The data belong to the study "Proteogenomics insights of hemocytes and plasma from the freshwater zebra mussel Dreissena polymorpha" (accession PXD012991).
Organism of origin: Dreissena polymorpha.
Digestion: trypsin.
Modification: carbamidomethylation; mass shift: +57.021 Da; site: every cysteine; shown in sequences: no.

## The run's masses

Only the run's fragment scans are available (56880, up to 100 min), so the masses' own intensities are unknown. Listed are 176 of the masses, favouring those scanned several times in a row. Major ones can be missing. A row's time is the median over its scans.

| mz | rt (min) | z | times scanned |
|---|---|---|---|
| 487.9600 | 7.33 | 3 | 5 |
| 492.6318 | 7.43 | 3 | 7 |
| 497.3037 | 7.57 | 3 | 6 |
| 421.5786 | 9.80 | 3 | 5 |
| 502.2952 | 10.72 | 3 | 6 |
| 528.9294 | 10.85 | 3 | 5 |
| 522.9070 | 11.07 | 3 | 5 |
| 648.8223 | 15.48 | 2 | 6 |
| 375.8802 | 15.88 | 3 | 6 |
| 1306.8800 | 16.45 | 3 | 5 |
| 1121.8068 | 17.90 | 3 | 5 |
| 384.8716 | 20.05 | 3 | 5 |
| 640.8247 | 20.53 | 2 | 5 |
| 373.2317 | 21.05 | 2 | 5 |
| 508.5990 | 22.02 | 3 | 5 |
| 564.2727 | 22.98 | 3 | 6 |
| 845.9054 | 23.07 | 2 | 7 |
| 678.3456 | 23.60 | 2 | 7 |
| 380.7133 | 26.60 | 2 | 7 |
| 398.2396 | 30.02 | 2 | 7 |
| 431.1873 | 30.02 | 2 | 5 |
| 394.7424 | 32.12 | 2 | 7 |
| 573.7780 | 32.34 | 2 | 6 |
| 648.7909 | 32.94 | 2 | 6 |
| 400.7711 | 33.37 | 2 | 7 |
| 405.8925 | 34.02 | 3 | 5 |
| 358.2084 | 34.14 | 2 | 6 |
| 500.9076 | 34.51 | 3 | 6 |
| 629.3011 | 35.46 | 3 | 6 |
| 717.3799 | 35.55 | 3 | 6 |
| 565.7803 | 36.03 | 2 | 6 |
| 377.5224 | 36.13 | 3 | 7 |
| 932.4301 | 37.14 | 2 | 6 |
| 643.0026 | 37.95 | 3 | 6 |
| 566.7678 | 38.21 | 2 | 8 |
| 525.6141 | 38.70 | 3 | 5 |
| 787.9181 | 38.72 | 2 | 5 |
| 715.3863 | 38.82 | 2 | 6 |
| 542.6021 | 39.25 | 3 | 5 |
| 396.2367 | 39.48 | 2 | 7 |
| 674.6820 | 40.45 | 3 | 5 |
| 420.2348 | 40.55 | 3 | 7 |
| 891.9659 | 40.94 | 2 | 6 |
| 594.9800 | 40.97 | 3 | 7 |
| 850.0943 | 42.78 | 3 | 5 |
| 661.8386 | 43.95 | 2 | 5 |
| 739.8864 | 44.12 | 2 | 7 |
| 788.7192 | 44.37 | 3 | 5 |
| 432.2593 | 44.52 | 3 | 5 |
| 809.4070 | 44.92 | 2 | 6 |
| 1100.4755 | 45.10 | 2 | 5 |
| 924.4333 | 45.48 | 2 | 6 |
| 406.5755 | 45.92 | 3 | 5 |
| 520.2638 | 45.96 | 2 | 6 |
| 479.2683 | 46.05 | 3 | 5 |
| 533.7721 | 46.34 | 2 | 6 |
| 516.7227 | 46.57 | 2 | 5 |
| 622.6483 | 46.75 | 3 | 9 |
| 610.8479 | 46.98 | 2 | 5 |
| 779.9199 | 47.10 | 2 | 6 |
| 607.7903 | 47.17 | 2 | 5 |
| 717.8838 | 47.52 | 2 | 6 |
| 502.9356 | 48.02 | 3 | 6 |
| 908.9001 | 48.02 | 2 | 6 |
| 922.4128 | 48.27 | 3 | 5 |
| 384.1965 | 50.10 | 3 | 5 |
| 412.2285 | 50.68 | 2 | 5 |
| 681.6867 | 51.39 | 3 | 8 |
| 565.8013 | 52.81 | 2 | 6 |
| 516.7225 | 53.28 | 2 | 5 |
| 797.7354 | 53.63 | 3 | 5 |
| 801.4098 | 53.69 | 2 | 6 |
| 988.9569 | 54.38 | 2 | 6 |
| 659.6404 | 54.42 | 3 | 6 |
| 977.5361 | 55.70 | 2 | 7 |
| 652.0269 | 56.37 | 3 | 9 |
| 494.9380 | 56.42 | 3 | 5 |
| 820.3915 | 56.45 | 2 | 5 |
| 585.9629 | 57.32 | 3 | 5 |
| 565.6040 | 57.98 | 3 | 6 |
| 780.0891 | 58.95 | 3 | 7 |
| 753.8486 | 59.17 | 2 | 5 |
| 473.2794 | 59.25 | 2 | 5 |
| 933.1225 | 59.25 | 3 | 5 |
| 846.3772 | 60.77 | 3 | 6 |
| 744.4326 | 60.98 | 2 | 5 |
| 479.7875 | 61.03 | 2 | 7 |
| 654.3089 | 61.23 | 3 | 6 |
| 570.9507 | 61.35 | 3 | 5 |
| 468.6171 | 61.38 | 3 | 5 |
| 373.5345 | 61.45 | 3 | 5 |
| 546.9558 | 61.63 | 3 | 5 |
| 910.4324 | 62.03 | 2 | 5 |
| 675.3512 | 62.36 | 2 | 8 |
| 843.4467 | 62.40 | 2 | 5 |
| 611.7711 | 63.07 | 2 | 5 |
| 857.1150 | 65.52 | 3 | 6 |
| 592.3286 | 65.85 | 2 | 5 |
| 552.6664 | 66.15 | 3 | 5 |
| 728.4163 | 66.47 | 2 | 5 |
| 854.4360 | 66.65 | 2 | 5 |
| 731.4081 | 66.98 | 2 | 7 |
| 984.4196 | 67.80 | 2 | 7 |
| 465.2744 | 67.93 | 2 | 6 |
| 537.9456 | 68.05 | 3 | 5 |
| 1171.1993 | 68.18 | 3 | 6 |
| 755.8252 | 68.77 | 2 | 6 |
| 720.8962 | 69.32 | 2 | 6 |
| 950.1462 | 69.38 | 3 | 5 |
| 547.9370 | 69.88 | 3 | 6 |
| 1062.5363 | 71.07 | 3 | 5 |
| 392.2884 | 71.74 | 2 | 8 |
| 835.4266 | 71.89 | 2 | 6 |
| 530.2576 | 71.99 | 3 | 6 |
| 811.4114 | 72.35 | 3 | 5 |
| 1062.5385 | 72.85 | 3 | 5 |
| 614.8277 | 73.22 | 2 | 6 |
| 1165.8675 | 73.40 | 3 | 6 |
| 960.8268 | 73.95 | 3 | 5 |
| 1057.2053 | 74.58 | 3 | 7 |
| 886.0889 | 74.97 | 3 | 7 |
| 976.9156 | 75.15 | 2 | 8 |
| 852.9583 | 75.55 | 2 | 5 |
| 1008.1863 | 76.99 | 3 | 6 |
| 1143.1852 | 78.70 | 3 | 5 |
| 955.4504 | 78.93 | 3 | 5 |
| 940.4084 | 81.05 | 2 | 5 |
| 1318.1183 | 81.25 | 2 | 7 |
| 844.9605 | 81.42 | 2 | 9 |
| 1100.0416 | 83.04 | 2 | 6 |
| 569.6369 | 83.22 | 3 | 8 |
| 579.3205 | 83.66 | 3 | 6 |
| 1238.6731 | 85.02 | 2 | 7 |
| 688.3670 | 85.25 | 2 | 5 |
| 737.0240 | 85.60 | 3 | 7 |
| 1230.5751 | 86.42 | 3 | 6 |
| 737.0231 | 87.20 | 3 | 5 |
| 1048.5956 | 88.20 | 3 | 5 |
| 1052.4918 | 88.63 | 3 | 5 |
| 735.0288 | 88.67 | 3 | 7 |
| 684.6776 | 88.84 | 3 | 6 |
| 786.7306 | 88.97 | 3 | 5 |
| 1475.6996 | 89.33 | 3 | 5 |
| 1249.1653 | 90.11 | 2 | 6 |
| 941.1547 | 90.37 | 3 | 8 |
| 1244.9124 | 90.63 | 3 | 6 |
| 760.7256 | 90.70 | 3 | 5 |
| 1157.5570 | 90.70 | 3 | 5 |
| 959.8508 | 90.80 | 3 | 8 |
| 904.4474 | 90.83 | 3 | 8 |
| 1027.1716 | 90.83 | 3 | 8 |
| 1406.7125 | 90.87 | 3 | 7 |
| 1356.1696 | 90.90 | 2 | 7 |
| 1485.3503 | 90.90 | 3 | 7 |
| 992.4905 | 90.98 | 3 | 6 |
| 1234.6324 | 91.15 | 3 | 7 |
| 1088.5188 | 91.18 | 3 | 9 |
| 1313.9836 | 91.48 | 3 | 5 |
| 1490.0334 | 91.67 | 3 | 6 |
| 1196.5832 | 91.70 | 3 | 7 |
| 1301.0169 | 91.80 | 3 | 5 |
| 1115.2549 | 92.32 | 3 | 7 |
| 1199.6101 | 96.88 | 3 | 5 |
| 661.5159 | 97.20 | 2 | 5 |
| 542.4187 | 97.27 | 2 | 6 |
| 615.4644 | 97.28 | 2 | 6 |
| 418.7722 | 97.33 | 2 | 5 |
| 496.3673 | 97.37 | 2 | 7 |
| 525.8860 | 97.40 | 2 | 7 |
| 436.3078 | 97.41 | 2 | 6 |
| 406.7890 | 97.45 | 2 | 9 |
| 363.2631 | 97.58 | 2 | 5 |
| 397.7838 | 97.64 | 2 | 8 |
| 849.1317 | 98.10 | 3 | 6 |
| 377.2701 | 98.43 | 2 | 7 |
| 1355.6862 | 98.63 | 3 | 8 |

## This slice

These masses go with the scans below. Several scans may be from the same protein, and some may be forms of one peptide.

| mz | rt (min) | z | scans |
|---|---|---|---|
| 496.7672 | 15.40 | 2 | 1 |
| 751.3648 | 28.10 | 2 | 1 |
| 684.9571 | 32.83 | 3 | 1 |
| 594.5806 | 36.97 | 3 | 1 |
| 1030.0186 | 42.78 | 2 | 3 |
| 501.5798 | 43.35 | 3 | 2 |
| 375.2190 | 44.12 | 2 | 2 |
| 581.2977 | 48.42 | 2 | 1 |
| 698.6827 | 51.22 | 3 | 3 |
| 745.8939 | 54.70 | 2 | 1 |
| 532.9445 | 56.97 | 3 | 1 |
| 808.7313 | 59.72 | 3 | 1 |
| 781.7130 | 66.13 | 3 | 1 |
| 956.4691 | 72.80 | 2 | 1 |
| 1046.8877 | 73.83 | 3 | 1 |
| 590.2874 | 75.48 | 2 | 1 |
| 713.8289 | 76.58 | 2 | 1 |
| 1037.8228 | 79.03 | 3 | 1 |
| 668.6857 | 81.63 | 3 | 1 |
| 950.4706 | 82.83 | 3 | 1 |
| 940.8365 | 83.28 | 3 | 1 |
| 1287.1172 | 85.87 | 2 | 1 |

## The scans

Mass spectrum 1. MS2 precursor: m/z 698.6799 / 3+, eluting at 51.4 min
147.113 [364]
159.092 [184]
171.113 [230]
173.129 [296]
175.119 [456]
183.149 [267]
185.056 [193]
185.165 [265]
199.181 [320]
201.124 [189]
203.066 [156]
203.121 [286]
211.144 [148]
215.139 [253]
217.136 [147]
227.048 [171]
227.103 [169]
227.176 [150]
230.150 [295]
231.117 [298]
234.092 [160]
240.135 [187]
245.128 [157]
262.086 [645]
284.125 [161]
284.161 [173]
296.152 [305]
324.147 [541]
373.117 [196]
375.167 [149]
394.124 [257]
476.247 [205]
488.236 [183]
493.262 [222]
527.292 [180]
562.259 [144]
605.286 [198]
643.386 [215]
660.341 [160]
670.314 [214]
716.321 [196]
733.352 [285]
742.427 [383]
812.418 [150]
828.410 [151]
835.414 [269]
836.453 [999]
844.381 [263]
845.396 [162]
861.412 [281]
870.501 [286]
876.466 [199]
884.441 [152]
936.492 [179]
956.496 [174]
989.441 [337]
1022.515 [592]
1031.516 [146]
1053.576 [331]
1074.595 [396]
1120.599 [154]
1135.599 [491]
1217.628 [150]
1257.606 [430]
Best match: DDYLTKVPEGIQQENNTK selected as M+2 0.90
From: Valine--tRNA ligase (DPMN_092184, A0A9D4R1F4)
Fragment assignments: 147.113 [y1], 203.066 [a2], 230.150 [y2-H2O], 284.125 [internal PEG], 394.124 [b3], 476.247 [y4], 605.286 [y5], 716.321 [y6-NH3], 733.352 [y6], 835.414 [b7], 844.381 [y7-NH3], 861.412 [y7], 956.496 [y8-H2O], 1031.516 [y9], 1257.606 [y11]

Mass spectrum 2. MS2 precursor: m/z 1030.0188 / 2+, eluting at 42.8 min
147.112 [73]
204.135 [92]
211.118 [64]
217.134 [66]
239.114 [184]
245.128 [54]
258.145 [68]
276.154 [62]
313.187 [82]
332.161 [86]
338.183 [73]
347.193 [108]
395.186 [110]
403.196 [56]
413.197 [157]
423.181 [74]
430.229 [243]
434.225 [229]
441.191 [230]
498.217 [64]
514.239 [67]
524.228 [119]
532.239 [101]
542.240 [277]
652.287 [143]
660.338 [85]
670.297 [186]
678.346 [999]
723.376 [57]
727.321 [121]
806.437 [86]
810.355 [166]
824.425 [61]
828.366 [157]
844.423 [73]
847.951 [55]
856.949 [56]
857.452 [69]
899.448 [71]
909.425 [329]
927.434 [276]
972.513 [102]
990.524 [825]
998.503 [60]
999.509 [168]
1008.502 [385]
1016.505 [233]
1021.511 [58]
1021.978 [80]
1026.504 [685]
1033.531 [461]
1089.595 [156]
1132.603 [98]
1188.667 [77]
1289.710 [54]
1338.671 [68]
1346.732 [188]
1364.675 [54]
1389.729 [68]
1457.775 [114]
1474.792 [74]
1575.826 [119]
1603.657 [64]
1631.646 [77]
Best match: unidentified

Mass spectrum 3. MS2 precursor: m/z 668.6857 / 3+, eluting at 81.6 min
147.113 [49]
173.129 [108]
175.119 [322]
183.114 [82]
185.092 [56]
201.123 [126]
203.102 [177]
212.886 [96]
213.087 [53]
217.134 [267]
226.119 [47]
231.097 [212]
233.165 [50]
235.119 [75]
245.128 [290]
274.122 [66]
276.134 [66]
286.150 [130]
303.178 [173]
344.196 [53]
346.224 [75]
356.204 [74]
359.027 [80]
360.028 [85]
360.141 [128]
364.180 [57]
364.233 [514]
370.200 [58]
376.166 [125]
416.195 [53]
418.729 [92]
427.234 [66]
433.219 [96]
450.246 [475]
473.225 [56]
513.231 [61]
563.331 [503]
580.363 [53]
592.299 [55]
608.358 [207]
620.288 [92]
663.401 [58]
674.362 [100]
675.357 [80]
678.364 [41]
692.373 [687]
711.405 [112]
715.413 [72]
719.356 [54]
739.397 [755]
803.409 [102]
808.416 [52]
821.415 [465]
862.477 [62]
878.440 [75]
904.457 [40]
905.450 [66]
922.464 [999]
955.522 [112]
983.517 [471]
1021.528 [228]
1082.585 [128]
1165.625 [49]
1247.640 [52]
Best match: LLHPFMPFVTEELFQR 0.99
From: Valine--tRNA ligase (DPMN_092184, A0A9D4R1F4)
Fragment assignments: 173.129 [internal VT-CO], 175.119 [y1], 183.114 [internal VT-H2O], 201.123 [internal VT], 203.102 [internal TE-CO], 213.087 [internal TE-H2O], 217.134 [internal PF-CO], 231.097 [internal TE], 235.119 [internal HP], 245.128 [internal PF], 276.134 [internal FQ], 286.150 [y2-NH3], 303.178 [y2], 344.196 [internal PFV], 346.224 [b3-H2O], 360.141 [internal TEE], 364.233 [b3], 370.200 [b6++], 376.166 [internal PFM], 418.729 [b7++], 433.219 [y3-NH3], 450.246 [y3], 473.225 [internal PFMP], 513.231 [internal HPFM], 563.331 [y4], 580.363 [a5], 608.358 [b5], 620.288 [internal PFMPF], 674.362 [y5-H2O], 692.373 [y5], 711.405 [a6], 719.356 [internal PFMPFV], 739.397 [b6], 803.409 [y6-H2O], 821.415 [y6], 904.457 [y7-H2O], 922.464 [y7], 955.522 [a8], 983.517 [b8], 1021.528 [y8], 1082.585 [b9], 1165.625 [b10-H2O], 1247.640 [y10-H2O]

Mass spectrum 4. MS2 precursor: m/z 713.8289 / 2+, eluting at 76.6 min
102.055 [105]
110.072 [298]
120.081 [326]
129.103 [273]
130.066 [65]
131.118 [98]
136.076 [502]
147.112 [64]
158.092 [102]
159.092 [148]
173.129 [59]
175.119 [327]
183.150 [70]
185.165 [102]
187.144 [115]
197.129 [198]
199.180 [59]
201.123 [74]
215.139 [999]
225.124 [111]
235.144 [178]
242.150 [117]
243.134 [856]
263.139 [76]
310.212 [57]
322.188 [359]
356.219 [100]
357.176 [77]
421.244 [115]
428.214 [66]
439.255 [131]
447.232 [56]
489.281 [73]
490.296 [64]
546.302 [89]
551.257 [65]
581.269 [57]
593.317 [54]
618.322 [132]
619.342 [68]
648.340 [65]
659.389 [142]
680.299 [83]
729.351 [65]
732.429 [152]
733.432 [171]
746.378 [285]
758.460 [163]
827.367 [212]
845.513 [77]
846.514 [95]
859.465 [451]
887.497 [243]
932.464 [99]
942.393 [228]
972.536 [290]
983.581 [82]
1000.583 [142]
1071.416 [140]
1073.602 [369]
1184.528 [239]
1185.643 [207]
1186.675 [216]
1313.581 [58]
Best match: IELEDFENDFR 0.99
From: Fibrinogen C-terminal domain-containing protein (DPMN_008971, A0A9D4RXT6)
Fragment assignments: 102.055 [imm. E], 120.081 [imm. F], 158.092 [y1-NH3], 175.119 [y1], 215.139 [a2], 225.124 [b2-H2O], 243.134 [b2], 322.188 [y2], 356.219 [b3], 551.257 [y4], 680.299 [y5], 729.351 [b6-H2O], 827.367 [y6], 942.393 [y7], 1184.528 [y9], 1313.581 [y10]

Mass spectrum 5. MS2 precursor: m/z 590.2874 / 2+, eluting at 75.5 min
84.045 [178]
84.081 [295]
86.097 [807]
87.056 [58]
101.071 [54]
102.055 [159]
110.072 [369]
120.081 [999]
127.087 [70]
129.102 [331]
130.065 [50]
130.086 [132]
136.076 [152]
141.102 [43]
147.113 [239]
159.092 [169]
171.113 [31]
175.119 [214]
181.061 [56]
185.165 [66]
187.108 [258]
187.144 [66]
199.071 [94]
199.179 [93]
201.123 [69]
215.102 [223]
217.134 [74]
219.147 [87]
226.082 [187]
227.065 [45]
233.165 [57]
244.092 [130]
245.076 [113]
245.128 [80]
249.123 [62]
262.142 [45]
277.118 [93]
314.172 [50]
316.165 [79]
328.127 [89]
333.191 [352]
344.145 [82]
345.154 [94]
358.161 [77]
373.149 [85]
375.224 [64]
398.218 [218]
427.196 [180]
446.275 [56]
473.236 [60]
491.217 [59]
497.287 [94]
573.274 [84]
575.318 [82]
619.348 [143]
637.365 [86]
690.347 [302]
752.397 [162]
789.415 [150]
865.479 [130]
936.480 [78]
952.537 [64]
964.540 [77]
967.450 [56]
Best match: ENFVDEIWK 0.99
From: Valine--tRNA ligase (DPMN_092184, A0A9D4R1F4)
Fragment assignments: 84.045 [imm. E-H2O], 84.081 [imm. K-NH3], 86.097 [imm. L/I], 87.056 [imm. N], 102.055 [a1], 120.081 [imm. F], 129.102 [y1-H2O], 130.086 [y1-NH3], 147.113 [y1], 159.092 [imm. W], 187.108 [internal VD-CO], 215.102 [internal VD], 226.082 [b2-H2O], 227.065 [b2-NH3], 244.092 [b2], 245.076 [internal DE], 316.165 [y2-NH3], 333.191 [y2], 344.145 [internal VDE], 358.161 [internal DEI], 373.149 [b3-H2O], 446.275 [y3], 575.318 [y4], 690.347 [y5], 789.415 [y6], 936.480 [y7]

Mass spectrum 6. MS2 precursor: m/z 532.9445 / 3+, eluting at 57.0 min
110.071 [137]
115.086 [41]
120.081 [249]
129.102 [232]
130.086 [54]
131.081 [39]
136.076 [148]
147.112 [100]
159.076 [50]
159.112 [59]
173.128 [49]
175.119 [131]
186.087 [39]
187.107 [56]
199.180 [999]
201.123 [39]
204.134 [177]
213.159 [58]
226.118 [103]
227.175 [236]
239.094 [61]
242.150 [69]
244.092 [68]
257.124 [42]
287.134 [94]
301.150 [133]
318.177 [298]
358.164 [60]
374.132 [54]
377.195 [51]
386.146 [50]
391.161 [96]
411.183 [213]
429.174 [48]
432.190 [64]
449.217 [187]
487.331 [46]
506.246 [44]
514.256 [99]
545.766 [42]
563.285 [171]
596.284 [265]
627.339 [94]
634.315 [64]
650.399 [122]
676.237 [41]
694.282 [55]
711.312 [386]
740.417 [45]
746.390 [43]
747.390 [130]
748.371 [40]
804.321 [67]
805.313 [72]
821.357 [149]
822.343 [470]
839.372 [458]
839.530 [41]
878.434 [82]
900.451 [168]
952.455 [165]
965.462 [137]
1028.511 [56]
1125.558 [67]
Best match: TGQALPQCILHAMR selected as M+1 0.99
From: Rho GTPase-activating protein 7 (DPMN_113419, A0A9D4KHH2)
Fragment assignments: 110.071 [imm. H], 131.081 [a2], 159.076 [b2], 175.119 [y1], 257.124 [internal GQA], 287.134 [b3], 377.195 [y3], 386.146 [internal PQC], 506.246 [y8-NH3++], 514.256 [y4], 563.285 [y9++], 627.339 [y5], 740.417 [y6], 839.372 [b8-NH3], 900.451 [y7], 952.455 [b9-NH3], 1028.511 [y8], 1125.558 [y9]

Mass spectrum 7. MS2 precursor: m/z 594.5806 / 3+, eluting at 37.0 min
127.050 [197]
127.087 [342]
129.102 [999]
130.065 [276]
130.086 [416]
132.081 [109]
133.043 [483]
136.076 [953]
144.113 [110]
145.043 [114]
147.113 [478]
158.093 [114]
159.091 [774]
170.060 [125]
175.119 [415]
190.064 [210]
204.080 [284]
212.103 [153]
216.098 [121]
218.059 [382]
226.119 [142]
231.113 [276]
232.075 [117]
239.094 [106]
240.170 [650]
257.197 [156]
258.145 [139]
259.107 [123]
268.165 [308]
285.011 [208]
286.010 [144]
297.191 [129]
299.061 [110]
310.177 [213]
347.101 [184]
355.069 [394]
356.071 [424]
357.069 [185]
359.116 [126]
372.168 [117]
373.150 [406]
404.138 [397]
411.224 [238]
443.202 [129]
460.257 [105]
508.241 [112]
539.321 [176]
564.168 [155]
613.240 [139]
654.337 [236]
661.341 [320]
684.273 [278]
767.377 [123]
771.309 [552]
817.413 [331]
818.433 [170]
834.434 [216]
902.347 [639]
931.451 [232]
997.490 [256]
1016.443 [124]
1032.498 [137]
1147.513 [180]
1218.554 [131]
Best match: CGWCADTNYDKTYK 0.99
From: PSI domain-containing protein (DPMN_036767, A0A9D4MA14)
Fragment assignments: 129.102 [y1-H2O], 130.086 [y1-NH3], 133.043 [a1], 136.076 [imm. Y], 147.113 [y1], 159.091 [imm. W], 190.064 [a2], 218.059 [b2], 310.177 [y2], 347.101 [internal CAD], 404.138 [b3], 411.224 [y3], 508.241 [y8-NH3++], 539.321 [y4], 564.168 [b4], 817.413 [y6], 931.451 [y7], 1032.498 [y8], 1218.554 [y10]

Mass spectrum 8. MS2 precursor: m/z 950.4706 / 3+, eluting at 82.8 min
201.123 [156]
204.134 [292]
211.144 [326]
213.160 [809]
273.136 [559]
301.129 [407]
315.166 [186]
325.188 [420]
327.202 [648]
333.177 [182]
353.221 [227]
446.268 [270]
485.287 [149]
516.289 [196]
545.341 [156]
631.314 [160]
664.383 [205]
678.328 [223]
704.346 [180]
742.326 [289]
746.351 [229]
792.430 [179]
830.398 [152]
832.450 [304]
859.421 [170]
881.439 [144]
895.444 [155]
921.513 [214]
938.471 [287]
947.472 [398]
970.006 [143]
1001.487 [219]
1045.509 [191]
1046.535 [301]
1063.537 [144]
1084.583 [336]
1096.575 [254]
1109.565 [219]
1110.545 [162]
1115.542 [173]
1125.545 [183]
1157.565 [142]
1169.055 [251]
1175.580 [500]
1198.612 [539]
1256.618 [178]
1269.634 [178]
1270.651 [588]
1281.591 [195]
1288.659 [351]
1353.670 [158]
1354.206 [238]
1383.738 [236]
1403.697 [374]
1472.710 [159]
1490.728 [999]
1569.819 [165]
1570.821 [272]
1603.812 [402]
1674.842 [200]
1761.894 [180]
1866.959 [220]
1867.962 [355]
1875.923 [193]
Best match: LVNWSCTLNSAISDIEVDKEELEGK 0.99
From: Valine--tRNA ligase (DPMN_092184, A0A9D4R1F4)
Fragment assignments: 201.123 [internal IS], 204.134 [y2], 213.160 [b2], 273.136 [internal NW-CO], 301.129 [internal NW], 315.166 [y3-H2O], 327.202 [b3], 333.177 [y3], 446.268 [y4], 704.346 [y6], 742.326 [b6-H2O], 832.450 [y7], 881.439 [y16++], 938.471 [y17++], 947.472 [y8], 1046.535 [y9], 1125.545 [y20++], 1157.565 [y10-H2O], 1169.055 [y21++], 1175.580 [y10], 1270.651 [y11-H2O], 1288.659 [y11], 1403.697 [y12], 1472.710 [y13-H2O], 1490.728 [y13], 1603.812 [y14], 1674.842 [b15], 1761.894 [y16], 1875.923 [y17]

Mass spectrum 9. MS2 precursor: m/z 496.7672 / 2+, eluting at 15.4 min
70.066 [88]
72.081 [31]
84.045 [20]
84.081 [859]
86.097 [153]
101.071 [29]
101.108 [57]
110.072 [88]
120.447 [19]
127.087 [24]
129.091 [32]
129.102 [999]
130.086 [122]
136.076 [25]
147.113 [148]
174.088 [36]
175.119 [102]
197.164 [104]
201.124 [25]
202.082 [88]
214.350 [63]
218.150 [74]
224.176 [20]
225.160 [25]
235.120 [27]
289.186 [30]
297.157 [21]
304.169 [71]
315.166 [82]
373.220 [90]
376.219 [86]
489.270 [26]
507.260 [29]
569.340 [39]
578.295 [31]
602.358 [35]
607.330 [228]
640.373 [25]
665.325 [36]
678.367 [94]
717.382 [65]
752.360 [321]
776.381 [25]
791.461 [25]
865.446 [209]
Best match: NSLAPHPTR 0.99
From: Rho GTPase-activating protein 7 (DPMN_113419, A0A9D4KHH2)
Fragment assignments: 70.066 [imm. P], 86.097 [imm. L/I], 110.072 [imm. H], 174.088 [a2], 175.119 [y1], 202.082 [b2], 297.157 [b3-H2O], 304.169 [y5++], 315.166 [b3], 373.220 [y3], 607.330 [y5], 678.367 [y6], 791.461 [y7]
Looks chimeric with: KLSSAMSAAK [z=2] - 147.113 [y1], 218.150 [y2], 289.186 [y3], 376.219 [y4], 507.260 [y5], 578.295 [y6], 665.325 [y7], 752.360 [y8], 865.446 [y9]

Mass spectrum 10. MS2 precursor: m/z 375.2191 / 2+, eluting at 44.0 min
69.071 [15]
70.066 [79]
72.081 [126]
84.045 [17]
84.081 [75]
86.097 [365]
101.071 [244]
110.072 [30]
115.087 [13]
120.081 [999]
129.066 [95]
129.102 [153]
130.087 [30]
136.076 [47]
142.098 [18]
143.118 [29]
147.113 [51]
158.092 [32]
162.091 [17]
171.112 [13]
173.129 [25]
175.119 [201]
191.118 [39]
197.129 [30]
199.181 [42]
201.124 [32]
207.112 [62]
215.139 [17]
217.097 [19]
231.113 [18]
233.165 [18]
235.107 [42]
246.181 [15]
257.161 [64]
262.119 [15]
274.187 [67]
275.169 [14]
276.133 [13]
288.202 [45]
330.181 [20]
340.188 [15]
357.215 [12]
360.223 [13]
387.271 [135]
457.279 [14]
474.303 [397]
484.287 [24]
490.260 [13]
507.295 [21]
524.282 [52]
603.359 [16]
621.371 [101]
Best match: none found

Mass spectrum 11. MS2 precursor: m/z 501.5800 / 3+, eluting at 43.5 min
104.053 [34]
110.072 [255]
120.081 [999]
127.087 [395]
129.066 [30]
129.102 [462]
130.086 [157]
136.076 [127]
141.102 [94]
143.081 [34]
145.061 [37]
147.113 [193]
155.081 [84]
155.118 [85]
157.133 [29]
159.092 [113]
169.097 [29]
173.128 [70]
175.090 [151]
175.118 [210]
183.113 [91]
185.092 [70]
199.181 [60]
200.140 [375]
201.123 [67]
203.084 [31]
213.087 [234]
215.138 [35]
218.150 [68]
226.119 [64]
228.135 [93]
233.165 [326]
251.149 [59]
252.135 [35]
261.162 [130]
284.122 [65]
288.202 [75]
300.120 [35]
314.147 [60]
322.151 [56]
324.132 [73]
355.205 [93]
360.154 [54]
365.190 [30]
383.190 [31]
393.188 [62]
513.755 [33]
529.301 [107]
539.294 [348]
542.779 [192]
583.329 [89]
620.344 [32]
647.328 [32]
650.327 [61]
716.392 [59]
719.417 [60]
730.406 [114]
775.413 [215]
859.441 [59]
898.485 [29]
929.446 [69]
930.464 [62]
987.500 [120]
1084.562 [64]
Best match: FLESPDFQPSHAK 0.99
From: Serine/threonine protein phosphatase 2A regulatory subunit (DPMN_174582, A0A9D4IH93)
Fragment assignments: 110.072 [imm. H], 120.081 [imm. F], 129.102 [y1-H2O], 130.086 [y1-NH3], 147.113 [y1], 200.140 [y2-H2O], 201.123 [y2-NH3], 218.150 [y2], 233.165 [a2], 261.162 [b2], 300.120 [internal SPD], 322.151 [internal PSH], 355.205 [y3], 360.154 [internal PDF], 393.188 [internal PSHA], 513.755 [y9++], 539.294 [y5], 650.327 [y6-NH3], 929.446 [y8]

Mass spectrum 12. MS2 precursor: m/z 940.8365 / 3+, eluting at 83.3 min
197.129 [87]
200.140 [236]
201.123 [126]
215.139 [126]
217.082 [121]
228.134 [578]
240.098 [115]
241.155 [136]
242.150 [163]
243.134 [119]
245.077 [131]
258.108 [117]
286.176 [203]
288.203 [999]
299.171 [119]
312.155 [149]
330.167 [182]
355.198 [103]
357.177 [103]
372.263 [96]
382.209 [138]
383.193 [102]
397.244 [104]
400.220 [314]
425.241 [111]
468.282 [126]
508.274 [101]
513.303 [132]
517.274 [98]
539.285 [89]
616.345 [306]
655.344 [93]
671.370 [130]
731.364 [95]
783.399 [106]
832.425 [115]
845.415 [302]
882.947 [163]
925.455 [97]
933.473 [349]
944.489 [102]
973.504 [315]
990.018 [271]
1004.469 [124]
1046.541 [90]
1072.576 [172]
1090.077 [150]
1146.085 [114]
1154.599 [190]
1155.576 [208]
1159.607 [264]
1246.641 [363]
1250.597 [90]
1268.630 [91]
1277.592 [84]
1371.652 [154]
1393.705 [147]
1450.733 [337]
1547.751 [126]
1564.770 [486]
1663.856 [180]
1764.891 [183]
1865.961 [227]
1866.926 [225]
Best match: TALNIESLITTVNGFSSVKNDVNDIR 0.85
From: Fibrinogen C-terminal domain-containing protein (DPMN_008971, A0A9D4RXT6)
Fragment assignments: 197.129 [internal IT-H2O], 200.140 [internal LN-CO], 201.123 [internal SL], 215.139 [internal IT], 217.082 [internal ES], 228.134 [internal LN], 243.134 [internal IE], 286.176 [b3], 288.203 [y2], 299.171 [internal ALN], 312.155 [internal IES-H2O], 330.167 [internal IES], 357.177 [y6-H2O++], 382.209 [b4-H2O], 383.193 [b4-NH3], 400.220 [b4], 513.303 [b5], 517.274 [y4], 616.345 [y5], 731.364 [y6], 832.425 [y15++], 845.415 [y7], 882.947 [y16++], 933.473 [y17++], 973.504 [y8], 990.018 [y18++], 1046.541 [y19++], 1072.576 [y9], 1090.077 [y20++], 1146.085 [y21-NH3++], 1154.599 [y21++], 1159.607 [y10], 1246.641 [y11], 1393.705 [y12], 1450.733 [y13], 1547.751 [y14-NH3], 1564.770 [y14], 1663.856 [y15], 1764.891 [y16], 1865.961 [y17]

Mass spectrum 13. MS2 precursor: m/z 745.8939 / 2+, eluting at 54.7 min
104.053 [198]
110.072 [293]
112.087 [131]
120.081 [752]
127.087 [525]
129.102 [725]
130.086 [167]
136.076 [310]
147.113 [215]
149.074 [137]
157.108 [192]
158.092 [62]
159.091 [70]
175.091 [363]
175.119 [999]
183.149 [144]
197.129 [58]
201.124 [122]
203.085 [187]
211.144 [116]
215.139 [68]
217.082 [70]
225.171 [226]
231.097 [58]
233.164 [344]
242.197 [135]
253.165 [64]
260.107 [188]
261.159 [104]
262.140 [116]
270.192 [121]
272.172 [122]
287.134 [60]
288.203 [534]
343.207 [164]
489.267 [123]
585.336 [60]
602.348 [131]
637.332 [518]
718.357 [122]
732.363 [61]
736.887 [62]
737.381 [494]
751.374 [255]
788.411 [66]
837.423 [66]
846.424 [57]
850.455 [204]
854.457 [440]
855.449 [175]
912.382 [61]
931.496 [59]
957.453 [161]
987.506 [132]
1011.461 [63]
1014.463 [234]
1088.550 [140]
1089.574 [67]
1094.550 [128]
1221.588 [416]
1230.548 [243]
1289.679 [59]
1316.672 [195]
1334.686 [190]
Best match: RLPIVCDSFVER 0.99
From: Valine--tRNA ligase (DPMN_092184, A0A9D4R1F4)
Fragment assignments: 112.087 [imm. R-NH3], 120.081 [imm. F], 157.108 [y1-H2O], 158.092 [y1-NH3], 175.119 [y1], 242.197 [a2], 253.165 [b2-NH3], 270.192 [b2], 287.134 [y2-NH3], 637.332 [y5], 736.887 [p-H2O++], 737.381 [p-NH3++], 837.423 [b7-NH3], 854.457 [b7], 912.382 [y7], 1011.461 [y8], 1088.550 [b9], 1221.588 [y10], 1316.672 [b11], 1334.686 [y11]

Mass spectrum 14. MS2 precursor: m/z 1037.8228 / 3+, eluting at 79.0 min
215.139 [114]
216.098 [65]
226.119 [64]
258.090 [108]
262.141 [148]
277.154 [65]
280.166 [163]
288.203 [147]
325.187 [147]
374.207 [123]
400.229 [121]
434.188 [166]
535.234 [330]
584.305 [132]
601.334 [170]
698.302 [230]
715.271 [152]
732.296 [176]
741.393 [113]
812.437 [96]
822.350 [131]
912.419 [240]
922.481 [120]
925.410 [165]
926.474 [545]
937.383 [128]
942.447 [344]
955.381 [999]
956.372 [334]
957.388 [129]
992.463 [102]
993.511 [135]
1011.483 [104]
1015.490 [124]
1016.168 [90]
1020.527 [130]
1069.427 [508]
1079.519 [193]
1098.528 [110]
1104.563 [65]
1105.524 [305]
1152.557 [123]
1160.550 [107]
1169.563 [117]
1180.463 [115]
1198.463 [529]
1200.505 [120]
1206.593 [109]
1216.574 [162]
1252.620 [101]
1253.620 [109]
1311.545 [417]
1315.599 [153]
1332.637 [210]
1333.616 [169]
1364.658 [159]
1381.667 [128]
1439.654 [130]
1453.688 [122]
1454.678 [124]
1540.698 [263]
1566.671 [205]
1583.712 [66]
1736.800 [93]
Best match: LRNDLEANPESVDFEEMQAYDVADLVK selected as M+1 0.90
From: Rho GTPase-activating protein 7 (DPMN_113419, A0A9D4KHH2)
Fragment assignments: 741.393 [b6], 812.437 [b7], 922.481 [y8], 926.474 [b8], 993.511 [y9], 1104.563 [y10-NH3], 1152.557 [b10], 1252.620 [y11], 1253.620 [y11 M+1], 1364.658 [y12-NH3], 1381.667 [y12], 1453.688 [b13], 1583.712 [b14-NH3]

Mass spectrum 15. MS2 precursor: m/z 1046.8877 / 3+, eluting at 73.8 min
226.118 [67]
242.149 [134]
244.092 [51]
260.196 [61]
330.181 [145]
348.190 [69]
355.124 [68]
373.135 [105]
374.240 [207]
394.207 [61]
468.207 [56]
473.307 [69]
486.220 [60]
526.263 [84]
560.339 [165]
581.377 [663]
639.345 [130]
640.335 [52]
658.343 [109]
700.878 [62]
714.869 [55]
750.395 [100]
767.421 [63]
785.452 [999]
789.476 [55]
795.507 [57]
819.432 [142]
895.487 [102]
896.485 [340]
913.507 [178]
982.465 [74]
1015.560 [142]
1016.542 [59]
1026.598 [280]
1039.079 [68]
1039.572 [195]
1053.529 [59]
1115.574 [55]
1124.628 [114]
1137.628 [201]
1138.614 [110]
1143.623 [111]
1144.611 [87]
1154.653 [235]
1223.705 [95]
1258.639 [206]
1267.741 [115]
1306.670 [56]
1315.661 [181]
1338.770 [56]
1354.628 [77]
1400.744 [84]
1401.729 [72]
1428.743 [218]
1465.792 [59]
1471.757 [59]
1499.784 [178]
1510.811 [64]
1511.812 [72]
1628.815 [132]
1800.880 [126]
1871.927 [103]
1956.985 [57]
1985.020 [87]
Best match: LSFVTDRPVQDGLAEGDAIQIQPQSVNIK 0.99
From: PSI domain-containing protein (DPMN_036767, A0A9D4MA14)
Fragment assignments: 226.118 [internal QP], 242.149 [internal IQ], 244.092 [internal QD], 260.196 [y2], 330.181 [b3-H2O], 348.190 [b3], 373.135 [internal AEGD], 374.240 [y3], 473.307 [y4], 526.263 [internal PQSVN], 560.339 [y5], 639.345 [internal PQSVNI], 658.343 [b12++], 714.869 [b13++], 750.395 [b14++], 785.452 [y7], 819.432 [b7], 895.487 [y8-H2O], 896.485 [y8-NH3], 913.507 [y8], 1015.560 [b9], 1026.598 [y9], 1053.529 [y20-H2O++], 1137.628 [y10-NH3], 1143.623 [b10], 1154.653 [y10], 1258.639 [b11], 1267.741 [y11], 1315.661 [b12], 1338.770 [y12], 1400.744 [a13], 1428.743 [b13], 1499.784 [b14], 1510.811 [y14], 1511.812 [y14 M+1], 1628.815 [b15], 1800.880 [b17], 1871.927 [b18], 1985.020 [b19]

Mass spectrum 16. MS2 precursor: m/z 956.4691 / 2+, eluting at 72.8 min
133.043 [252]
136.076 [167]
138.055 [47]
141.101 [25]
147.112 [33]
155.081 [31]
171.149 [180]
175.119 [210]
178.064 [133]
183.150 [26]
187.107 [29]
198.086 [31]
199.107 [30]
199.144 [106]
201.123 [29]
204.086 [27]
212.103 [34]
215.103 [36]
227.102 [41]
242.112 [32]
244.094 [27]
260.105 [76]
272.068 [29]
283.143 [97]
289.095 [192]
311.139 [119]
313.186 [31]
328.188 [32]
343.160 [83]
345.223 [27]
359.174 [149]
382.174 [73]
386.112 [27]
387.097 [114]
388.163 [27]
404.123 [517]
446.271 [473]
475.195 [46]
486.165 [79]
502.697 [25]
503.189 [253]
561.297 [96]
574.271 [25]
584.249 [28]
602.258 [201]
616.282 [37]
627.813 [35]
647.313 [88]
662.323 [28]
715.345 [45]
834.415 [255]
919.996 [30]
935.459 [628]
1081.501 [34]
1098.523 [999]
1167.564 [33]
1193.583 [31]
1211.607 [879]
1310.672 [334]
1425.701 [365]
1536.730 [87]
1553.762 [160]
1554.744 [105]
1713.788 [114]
Best match: VVCQDVLYTCLDTGLR 0.99
From: Valine--tRNA ligase (DPMN_092184, A0A9D4R1F4)
Fragment assignments: 133.043 [imm. C(cam)], 136.076 [imm. Y], 171.149 [a2], 175.119 [y1], 187.107 [internal DV-CO], 199.144 [b2], 215.103 [internal DV], 244.094 [internal QD], 260.105 [internal VC], 289.095 [internal CQ], 328.188 [internal DVL], 343.160 [internal QDV], 345.223 [y3], 359.174 [b3], 388.163 [internal VCQ], 404.123 [internal CQD], 446.271 [y4], 503.189 [internal VCQD], 561.297 [y5], 584.249 [b5-H2O], 602.258 [b5], 834.415 [y7], 935.459 [y8], 1081.501 [y9-NH3], 1098.523 [y9], 1211.607 [y10], 1310.672 [y11], 1425.701 [y12], 1536.730 [y13-NH3], 1553.762 [y13], 1713.788 [y14]

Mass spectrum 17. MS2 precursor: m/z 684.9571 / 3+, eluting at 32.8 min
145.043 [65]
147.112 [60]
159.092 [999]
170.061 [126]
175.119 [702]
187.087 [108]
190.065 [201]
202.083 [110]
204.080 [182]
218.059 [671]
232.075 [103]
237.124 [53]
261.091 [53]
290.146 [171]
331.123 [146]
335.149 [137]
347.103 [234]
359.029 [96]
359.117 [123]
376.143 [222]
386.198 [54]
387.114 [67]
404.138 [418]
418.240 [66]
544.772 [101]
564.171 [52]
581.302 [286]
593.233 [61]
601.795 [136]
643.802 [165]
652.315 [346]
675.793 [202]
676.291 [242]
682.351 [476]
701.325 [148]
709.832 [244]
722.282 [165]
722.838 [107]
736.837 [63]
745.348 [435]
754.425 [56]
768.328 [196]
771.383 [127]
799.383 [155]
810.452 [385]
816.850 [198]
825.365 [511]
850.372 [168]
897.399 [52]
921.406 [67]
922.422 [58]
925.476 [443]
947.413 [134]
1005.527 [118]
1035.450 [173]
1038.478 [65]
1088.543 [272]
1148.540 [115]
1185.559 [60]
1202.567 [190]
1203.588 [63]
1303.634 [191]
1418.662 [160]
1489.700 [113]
Against scan 7, the neutral mass is about 271.13 Da heavier. Shared peaks include that scan's b2, b3 and b4. Moved by the same mass: that scan's y1 to 418.240 (y3 here), y2 to 581.302 (y4 here), y3 to 682.351 (y5 here), y4 to 810.452 (y6 here), y6 to 1088.543 (y8 here).
Best match: CGWCADTNYDKTYKDR 0.99
From: PSI domain-containing protein (DPMN_036767, A0A9D4MA14)
Fragment assignments: 159.092 [imm. W], 175.119 [y1], 190.065 [a2], 204.080 [internal CA-CO], 218.059 [b2], 232.075 [internal CA], 290.146 [y2], 331.123 [internal DTN], 347.103 [internal CAD], 376.143 [a3], 404.138 [b3], 418.240 [y3], 544.772 [y8++], 564.171 [b4], 581.302 [y4], 601.795 [y9++], 643.802 [y10-NH3++], 652.315 [y10++], 682.351 [y5], 701.325 [y11-NH3++], 709.832 [y11++], 736.837 [y12-NH3++], 745.348 [y12++], 810.452 [y6], 816.850 [y13-NH3++], 825.365 [y13++], 925.476 [y7], 1088.543 [y8], 1185.559 [y9-NH3], 1202.567 [y9], 1303.634 [y10], 1418.662 [y11], 1489.700 [y12]

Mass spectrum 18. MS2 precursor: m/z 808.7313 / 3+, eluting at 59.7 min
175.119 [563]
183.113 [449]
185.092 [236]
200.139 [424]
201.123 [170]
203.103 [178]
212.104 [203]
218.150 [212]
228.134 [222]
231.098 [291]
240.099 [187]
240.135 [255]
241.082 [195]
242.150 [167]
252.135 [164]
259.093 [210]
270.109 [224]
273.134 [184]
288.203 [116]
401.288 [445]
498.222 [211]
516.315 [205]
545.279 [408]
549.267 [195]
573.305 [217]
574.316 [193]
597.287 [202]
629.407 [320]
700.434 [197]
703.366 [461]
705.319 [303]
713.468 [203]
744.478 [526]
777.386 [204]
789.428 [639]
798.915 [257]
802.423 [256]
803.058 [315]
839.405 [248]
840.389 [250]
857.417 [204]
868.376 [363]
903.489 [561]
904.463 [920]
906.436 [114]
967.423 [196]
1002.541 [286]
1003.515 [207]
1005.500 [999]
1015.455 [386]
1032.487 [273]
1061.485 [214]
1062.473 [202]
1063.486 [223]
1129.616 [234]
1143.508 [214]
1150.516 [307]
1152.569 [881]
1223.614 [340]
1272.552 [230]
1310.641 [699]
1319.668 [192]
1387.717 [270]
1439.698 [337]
Best match: QEKEVNEKESAFTDCLDLLR 0.99
From: Fibrinogen C-terminal domain-containing protein (DPMN_008971, A0A9D4RXT6)
Fragment assignments: 175.119 [y1], 185.092 [b3-NH3++], 240.099 [b2-H2O], 241.082 [b2-NH3], 288.203 [y2], 401.288 [y3], 498.222 [b4-NH3], 516.315 [y4], 549.267 [b9-NH3++], 597.287 [b5-NH3], 629.407 [y5], 789.428 [y6], 803.058 [p-NH3+++], 839.405 [b7-H2O], 840.389 [b7-NH3], 904.463 [y7], 1005.500 [y8], 1152.569 [y9], 1223.614 [y10], 1310.641 [y11], 1439.698 [y12]

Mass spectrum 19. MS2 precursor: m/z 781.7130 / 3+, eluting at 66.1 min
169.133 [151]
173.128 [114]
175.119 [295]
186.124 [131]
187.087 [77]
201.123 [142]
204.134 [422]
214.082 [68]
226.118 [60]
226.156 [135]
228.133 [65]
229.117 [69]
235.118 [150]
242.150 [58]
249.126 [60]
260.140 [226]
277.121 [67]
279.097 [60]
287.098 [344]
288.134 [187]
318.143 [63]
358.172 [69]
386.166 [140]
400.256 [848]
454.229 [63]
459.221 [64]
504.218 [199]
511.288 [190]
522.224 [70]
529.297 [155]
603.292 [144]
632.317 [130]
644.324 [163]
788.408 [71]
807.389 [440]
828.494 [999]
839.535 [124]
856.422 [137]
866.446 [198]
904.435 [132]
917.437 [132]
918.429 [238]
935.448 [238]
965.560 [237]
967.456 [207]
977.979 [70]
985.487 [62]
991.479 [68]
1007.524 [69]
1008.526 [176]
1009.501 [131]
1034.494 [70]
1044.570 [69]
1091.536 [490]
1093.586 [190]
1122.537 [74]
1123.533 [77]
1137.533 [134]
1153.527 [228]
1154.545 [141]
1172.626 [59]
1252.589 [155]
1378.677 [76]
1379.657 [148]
Best match: GTTDFKPGYWVGVQYDEPVGK 0.99
From: CAP-Gly domain-containing protein (DPMN_037991, A0A9D4RPQ9)
Fragment assignments: 186.124 [y2-H2O], 204.134 [y2], 318.143 [internal PGY], 400.256 [y4], 459.221 [y8-H2O++], 511.288 [y5-H2O], 522.224 [b5], 529.297 [y5], 603.292 [internal PGYWV], 644.324 [y6], 807.389 [y7], 917.437 [y8-H2O], 918.429 [y8-NH3], 935.448 [y8], 967.456 [b9], 1091.536 [y10], 1153.527 [b10], 1252.589 [b11]
Looks chimeric with: DGNVLLHEMQIQHPTASLIAR [z=3] - 175.119 [y1], 287.098 [b3], 386.166 [b4], 828.494 [y8], 1137.533 [b10], 1378.677 [b12]

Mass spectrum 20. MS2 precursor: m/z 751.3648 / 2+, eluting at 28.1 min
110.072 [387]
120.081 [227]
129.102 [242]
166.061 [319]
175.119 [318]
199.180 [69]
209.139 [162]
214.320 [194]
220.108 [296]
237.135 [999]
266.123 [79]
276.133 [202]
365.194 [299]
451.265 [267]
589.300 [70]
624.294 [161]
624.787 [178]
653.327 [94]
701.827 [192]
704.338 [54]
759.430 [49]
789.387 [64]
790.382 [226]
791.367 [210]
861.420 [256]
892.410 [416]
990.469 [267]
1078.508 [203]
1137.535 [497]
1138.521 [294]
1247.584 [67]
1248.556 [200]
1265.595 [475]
Best match: VHQFEAHSDYIR 0.99
From: Uncharacterized protein (DPMN_161731, A0A9D4EQ55)
Fragment assignments: 110.072 [imm. H], 120.081 [imm. F], 175.119 [y1], 209.139 [a2], 237.135 [b2], 266.123 [internal HQ], 276.133 [internal QF], 365.194 [b3], 451.265 [y3], 624.294 [y10-H2O++], 624.787 [y10-NH3++], 653.327 [y5], 701.827 [y11++], 790.382 [y6], 861.420 [y7], 990.469 [y8], 1137.535 [y9], 1247.584 [y10-H2O], 1248.556 [y10-NH3], 1265.595 [y10]

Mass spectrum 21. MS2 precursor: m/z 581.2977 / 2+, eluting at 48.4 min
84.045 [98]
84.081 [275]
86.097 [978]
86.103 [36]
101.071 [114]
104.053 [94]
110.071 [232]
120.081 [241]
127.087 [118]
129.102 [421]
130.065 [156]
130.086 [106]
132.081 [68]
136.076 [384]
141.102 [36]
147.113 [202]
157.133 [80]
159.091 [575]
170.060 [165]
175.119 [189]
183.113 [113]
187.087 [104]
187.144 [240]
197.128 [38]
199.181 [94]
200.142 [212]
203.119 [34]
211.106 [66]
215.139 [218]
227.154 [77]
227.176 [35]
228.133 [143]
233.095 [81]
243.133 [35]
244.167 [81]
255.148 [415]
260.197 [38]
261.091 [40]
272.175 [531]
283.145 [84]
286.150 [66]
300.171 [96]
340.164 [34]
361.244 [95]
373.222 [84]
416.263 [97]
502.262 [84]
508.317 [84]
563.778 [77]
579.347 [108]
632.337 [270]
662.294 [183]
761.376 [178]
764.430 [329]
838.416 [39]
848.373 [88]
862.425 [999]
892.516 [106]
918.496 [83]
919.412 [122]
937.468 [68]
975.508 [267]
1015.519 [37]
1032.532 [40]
Best match: WLTESEIQR 0.99
From: Fibrinogen C-terminal domain-containing protein (DPMN_008971, A0A9D4RXT6)
Fragment assignments: 84.045 [imm. E-H2O], 86.097 [imm. L/I], 101.071 [imm. Q], 159.091 [imm. W], 175.119 [y1], 272.175 [a2], 286.150 [y2-NH3], 300.171 [b2], 373.222 [a3], 416.263 [y3], 632.337 [y5], 761.376 [y6], 862.425 [y7], 975.508 [y8]

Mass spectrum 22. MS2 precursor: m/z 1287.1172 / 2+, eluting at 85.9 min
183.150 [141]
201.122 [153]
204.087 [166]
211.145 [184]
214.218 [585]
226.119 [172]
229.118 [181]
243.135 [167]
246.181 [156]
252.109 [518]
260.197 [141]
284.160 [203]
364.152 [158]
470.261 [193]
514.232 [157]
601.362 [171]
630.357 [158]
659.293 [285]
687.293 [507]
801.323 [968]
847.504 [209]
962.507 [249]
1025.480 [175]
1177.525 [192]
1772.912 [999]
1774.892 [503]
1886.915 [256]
Best match: DFTWHNPDLEQEVDFVQNIVK 0.90
From: Valine--tRNA ligase (DPMN_092184, A0A9D4R1F4)
Fragment assignments: 201.122 [internal DL-CO], 229.118 [internal DL], 243.135 [internal LE], 246.181 [y2], 252.109 [internal HN], 364.152 [b3], 601.362 [y5], 659.293 [a5], 687.293 [b5], 801.323 [b6], 847.504 [y7], 1772.912 [y15], 1886.915 [y16]

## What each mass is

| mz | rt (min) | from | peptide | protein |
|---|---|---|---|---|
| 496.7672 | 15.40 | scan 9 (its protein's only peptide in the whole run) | NSLAPHPTR | Rho GTPase-activating protein 7 (A0A9D4KHH2) (rests on one peptide) |
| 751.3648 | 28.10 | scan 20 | VHQFEAHSDYIR | Uncharacterized protein (A0A9D4EQ55) |
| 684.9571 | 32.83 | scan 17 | CGWCADTNYDKTYKDR | PSI domain-containing protein (A0A9D4MA14) |
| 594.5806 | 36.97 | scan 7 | CGWCADTNYDKTYK | PSI domain-containing protein (A0A9D4MA14) |
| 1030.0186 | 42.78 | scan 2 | no label | - |
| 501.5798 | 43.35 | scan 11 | FLESPDFQPSHAK | Serine/threonine protein phosphatase 2A regulatory subunit (A0A9D4IH93) |
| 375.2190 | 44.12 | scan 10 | no label | - |
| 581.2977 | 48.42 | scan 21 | WLTESEIQR | Fibrinogen C-terminal domain-containing protein (A0A9D4RXT6) |
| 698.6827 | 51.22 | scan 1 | DDYLTKVPEGIQQENNTK selected as M+2 | Valine--tRNA ligase (A0A9D4R1F4) |
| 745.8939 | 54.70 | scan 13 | RLPIVCDSFVER | Valine--tRNA ligase (A0A9D4R1F4) |
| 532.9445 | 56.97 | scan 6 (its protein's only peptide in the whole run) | TGQALPQCILHAMR selected as M+1 | Rho GTPase-activating protein 7 (A0A9D4KHH2) (rests on one peptide) |
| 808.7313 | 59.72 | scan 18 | QEKEVNEKESAFTDCLDLLR | Fibrinogen C-terminal domain-containing protein (A0A9D4RXT6) |
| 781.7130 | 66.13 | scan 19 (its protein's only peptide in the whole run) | GTTDFKPGYWVGVQYDEPVGK | CAP-Gly domain-containing protein (A0A9D4RPQ9) (rests on one peptide) |
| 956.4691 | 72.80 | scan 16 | VVCQDVLYTCLDTGLR | Valine--tRNA ligase (A0A9D4R1F4) |
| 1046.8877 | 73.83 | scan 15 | LSFVTDRPVQDGLAEGDAIQIQPQSVNIK | PSI domain-containing protein (A0A9D4MA14) |
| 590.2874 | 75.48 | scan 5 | ENFVDEIWK | Valine--tRNA ligase (A0A9D4R1F4) |
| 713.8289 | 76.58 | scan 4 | IELEDFENDFR | Fibrinogen C-terminal domain-containing protein (A0A9D4RXT6) |
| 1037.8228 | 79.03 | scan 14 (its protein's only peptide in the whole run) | LRNDLEANPESVDFEEMQAYDVADLVK selected as M+1 | Rho GTPase-activating protein 7 (A0A9D4KHH2) (rests on one peptide) |
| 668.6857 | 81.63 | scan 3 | LLHPFMPFVTEELFQR | Valine--tRNA ligase (A0A9D4R1F4) |
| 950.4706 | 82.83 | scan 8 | LVNWSCTLNSAISDIEVDKEELEGK | Valine--tRNA ligase (A0A9D4R1F4) |
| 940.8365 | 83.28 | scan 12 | TALNIESLITTVNGFSSVKNDVNDIR | Fibrinogen C-terminal domain-containing protein (A0A9D4RXT6) |
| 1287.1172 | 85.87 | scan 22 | DFTWHNPDLEQEVDFVQNIVK | Valine--tRNA ligase (A0A9D4R1F4) |

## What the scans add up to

- Scans 1, 3, 5, 8, 13, 16 and 22: 7 peptides of Valine--tRNA ligase (DPMN_092184, A0A9D4R1F4). These scans cover residues 207-215, 271-295, 367-378, 838-869, 891-911 and 1020-1037 of its 1059 residues.
- Scans 4, 12, 18 and 21: 4 peptides of Fibrinogen C-terminal domain-containing protein (DPMN_008971, A0A9D4RXT6). These scans cover residues 84-92, 103-128, 135-154 and 238-248 of its 354 residues.
- Scans 6, 9 and 14: 3 peptides of Rho GTPase-activating protein 7 (DPMN_113419, A0A9D4KHH2). These scans cover residues 647-660, 685-711 and 975-983 of its 1090 residues.
- Scans 7, 15 and 17: 3 peptides of PSI domain-containing protein (DPMN_036767, A0A9D4MA14). These scans cover residues 101-116 and 140-168 of its 171 residues.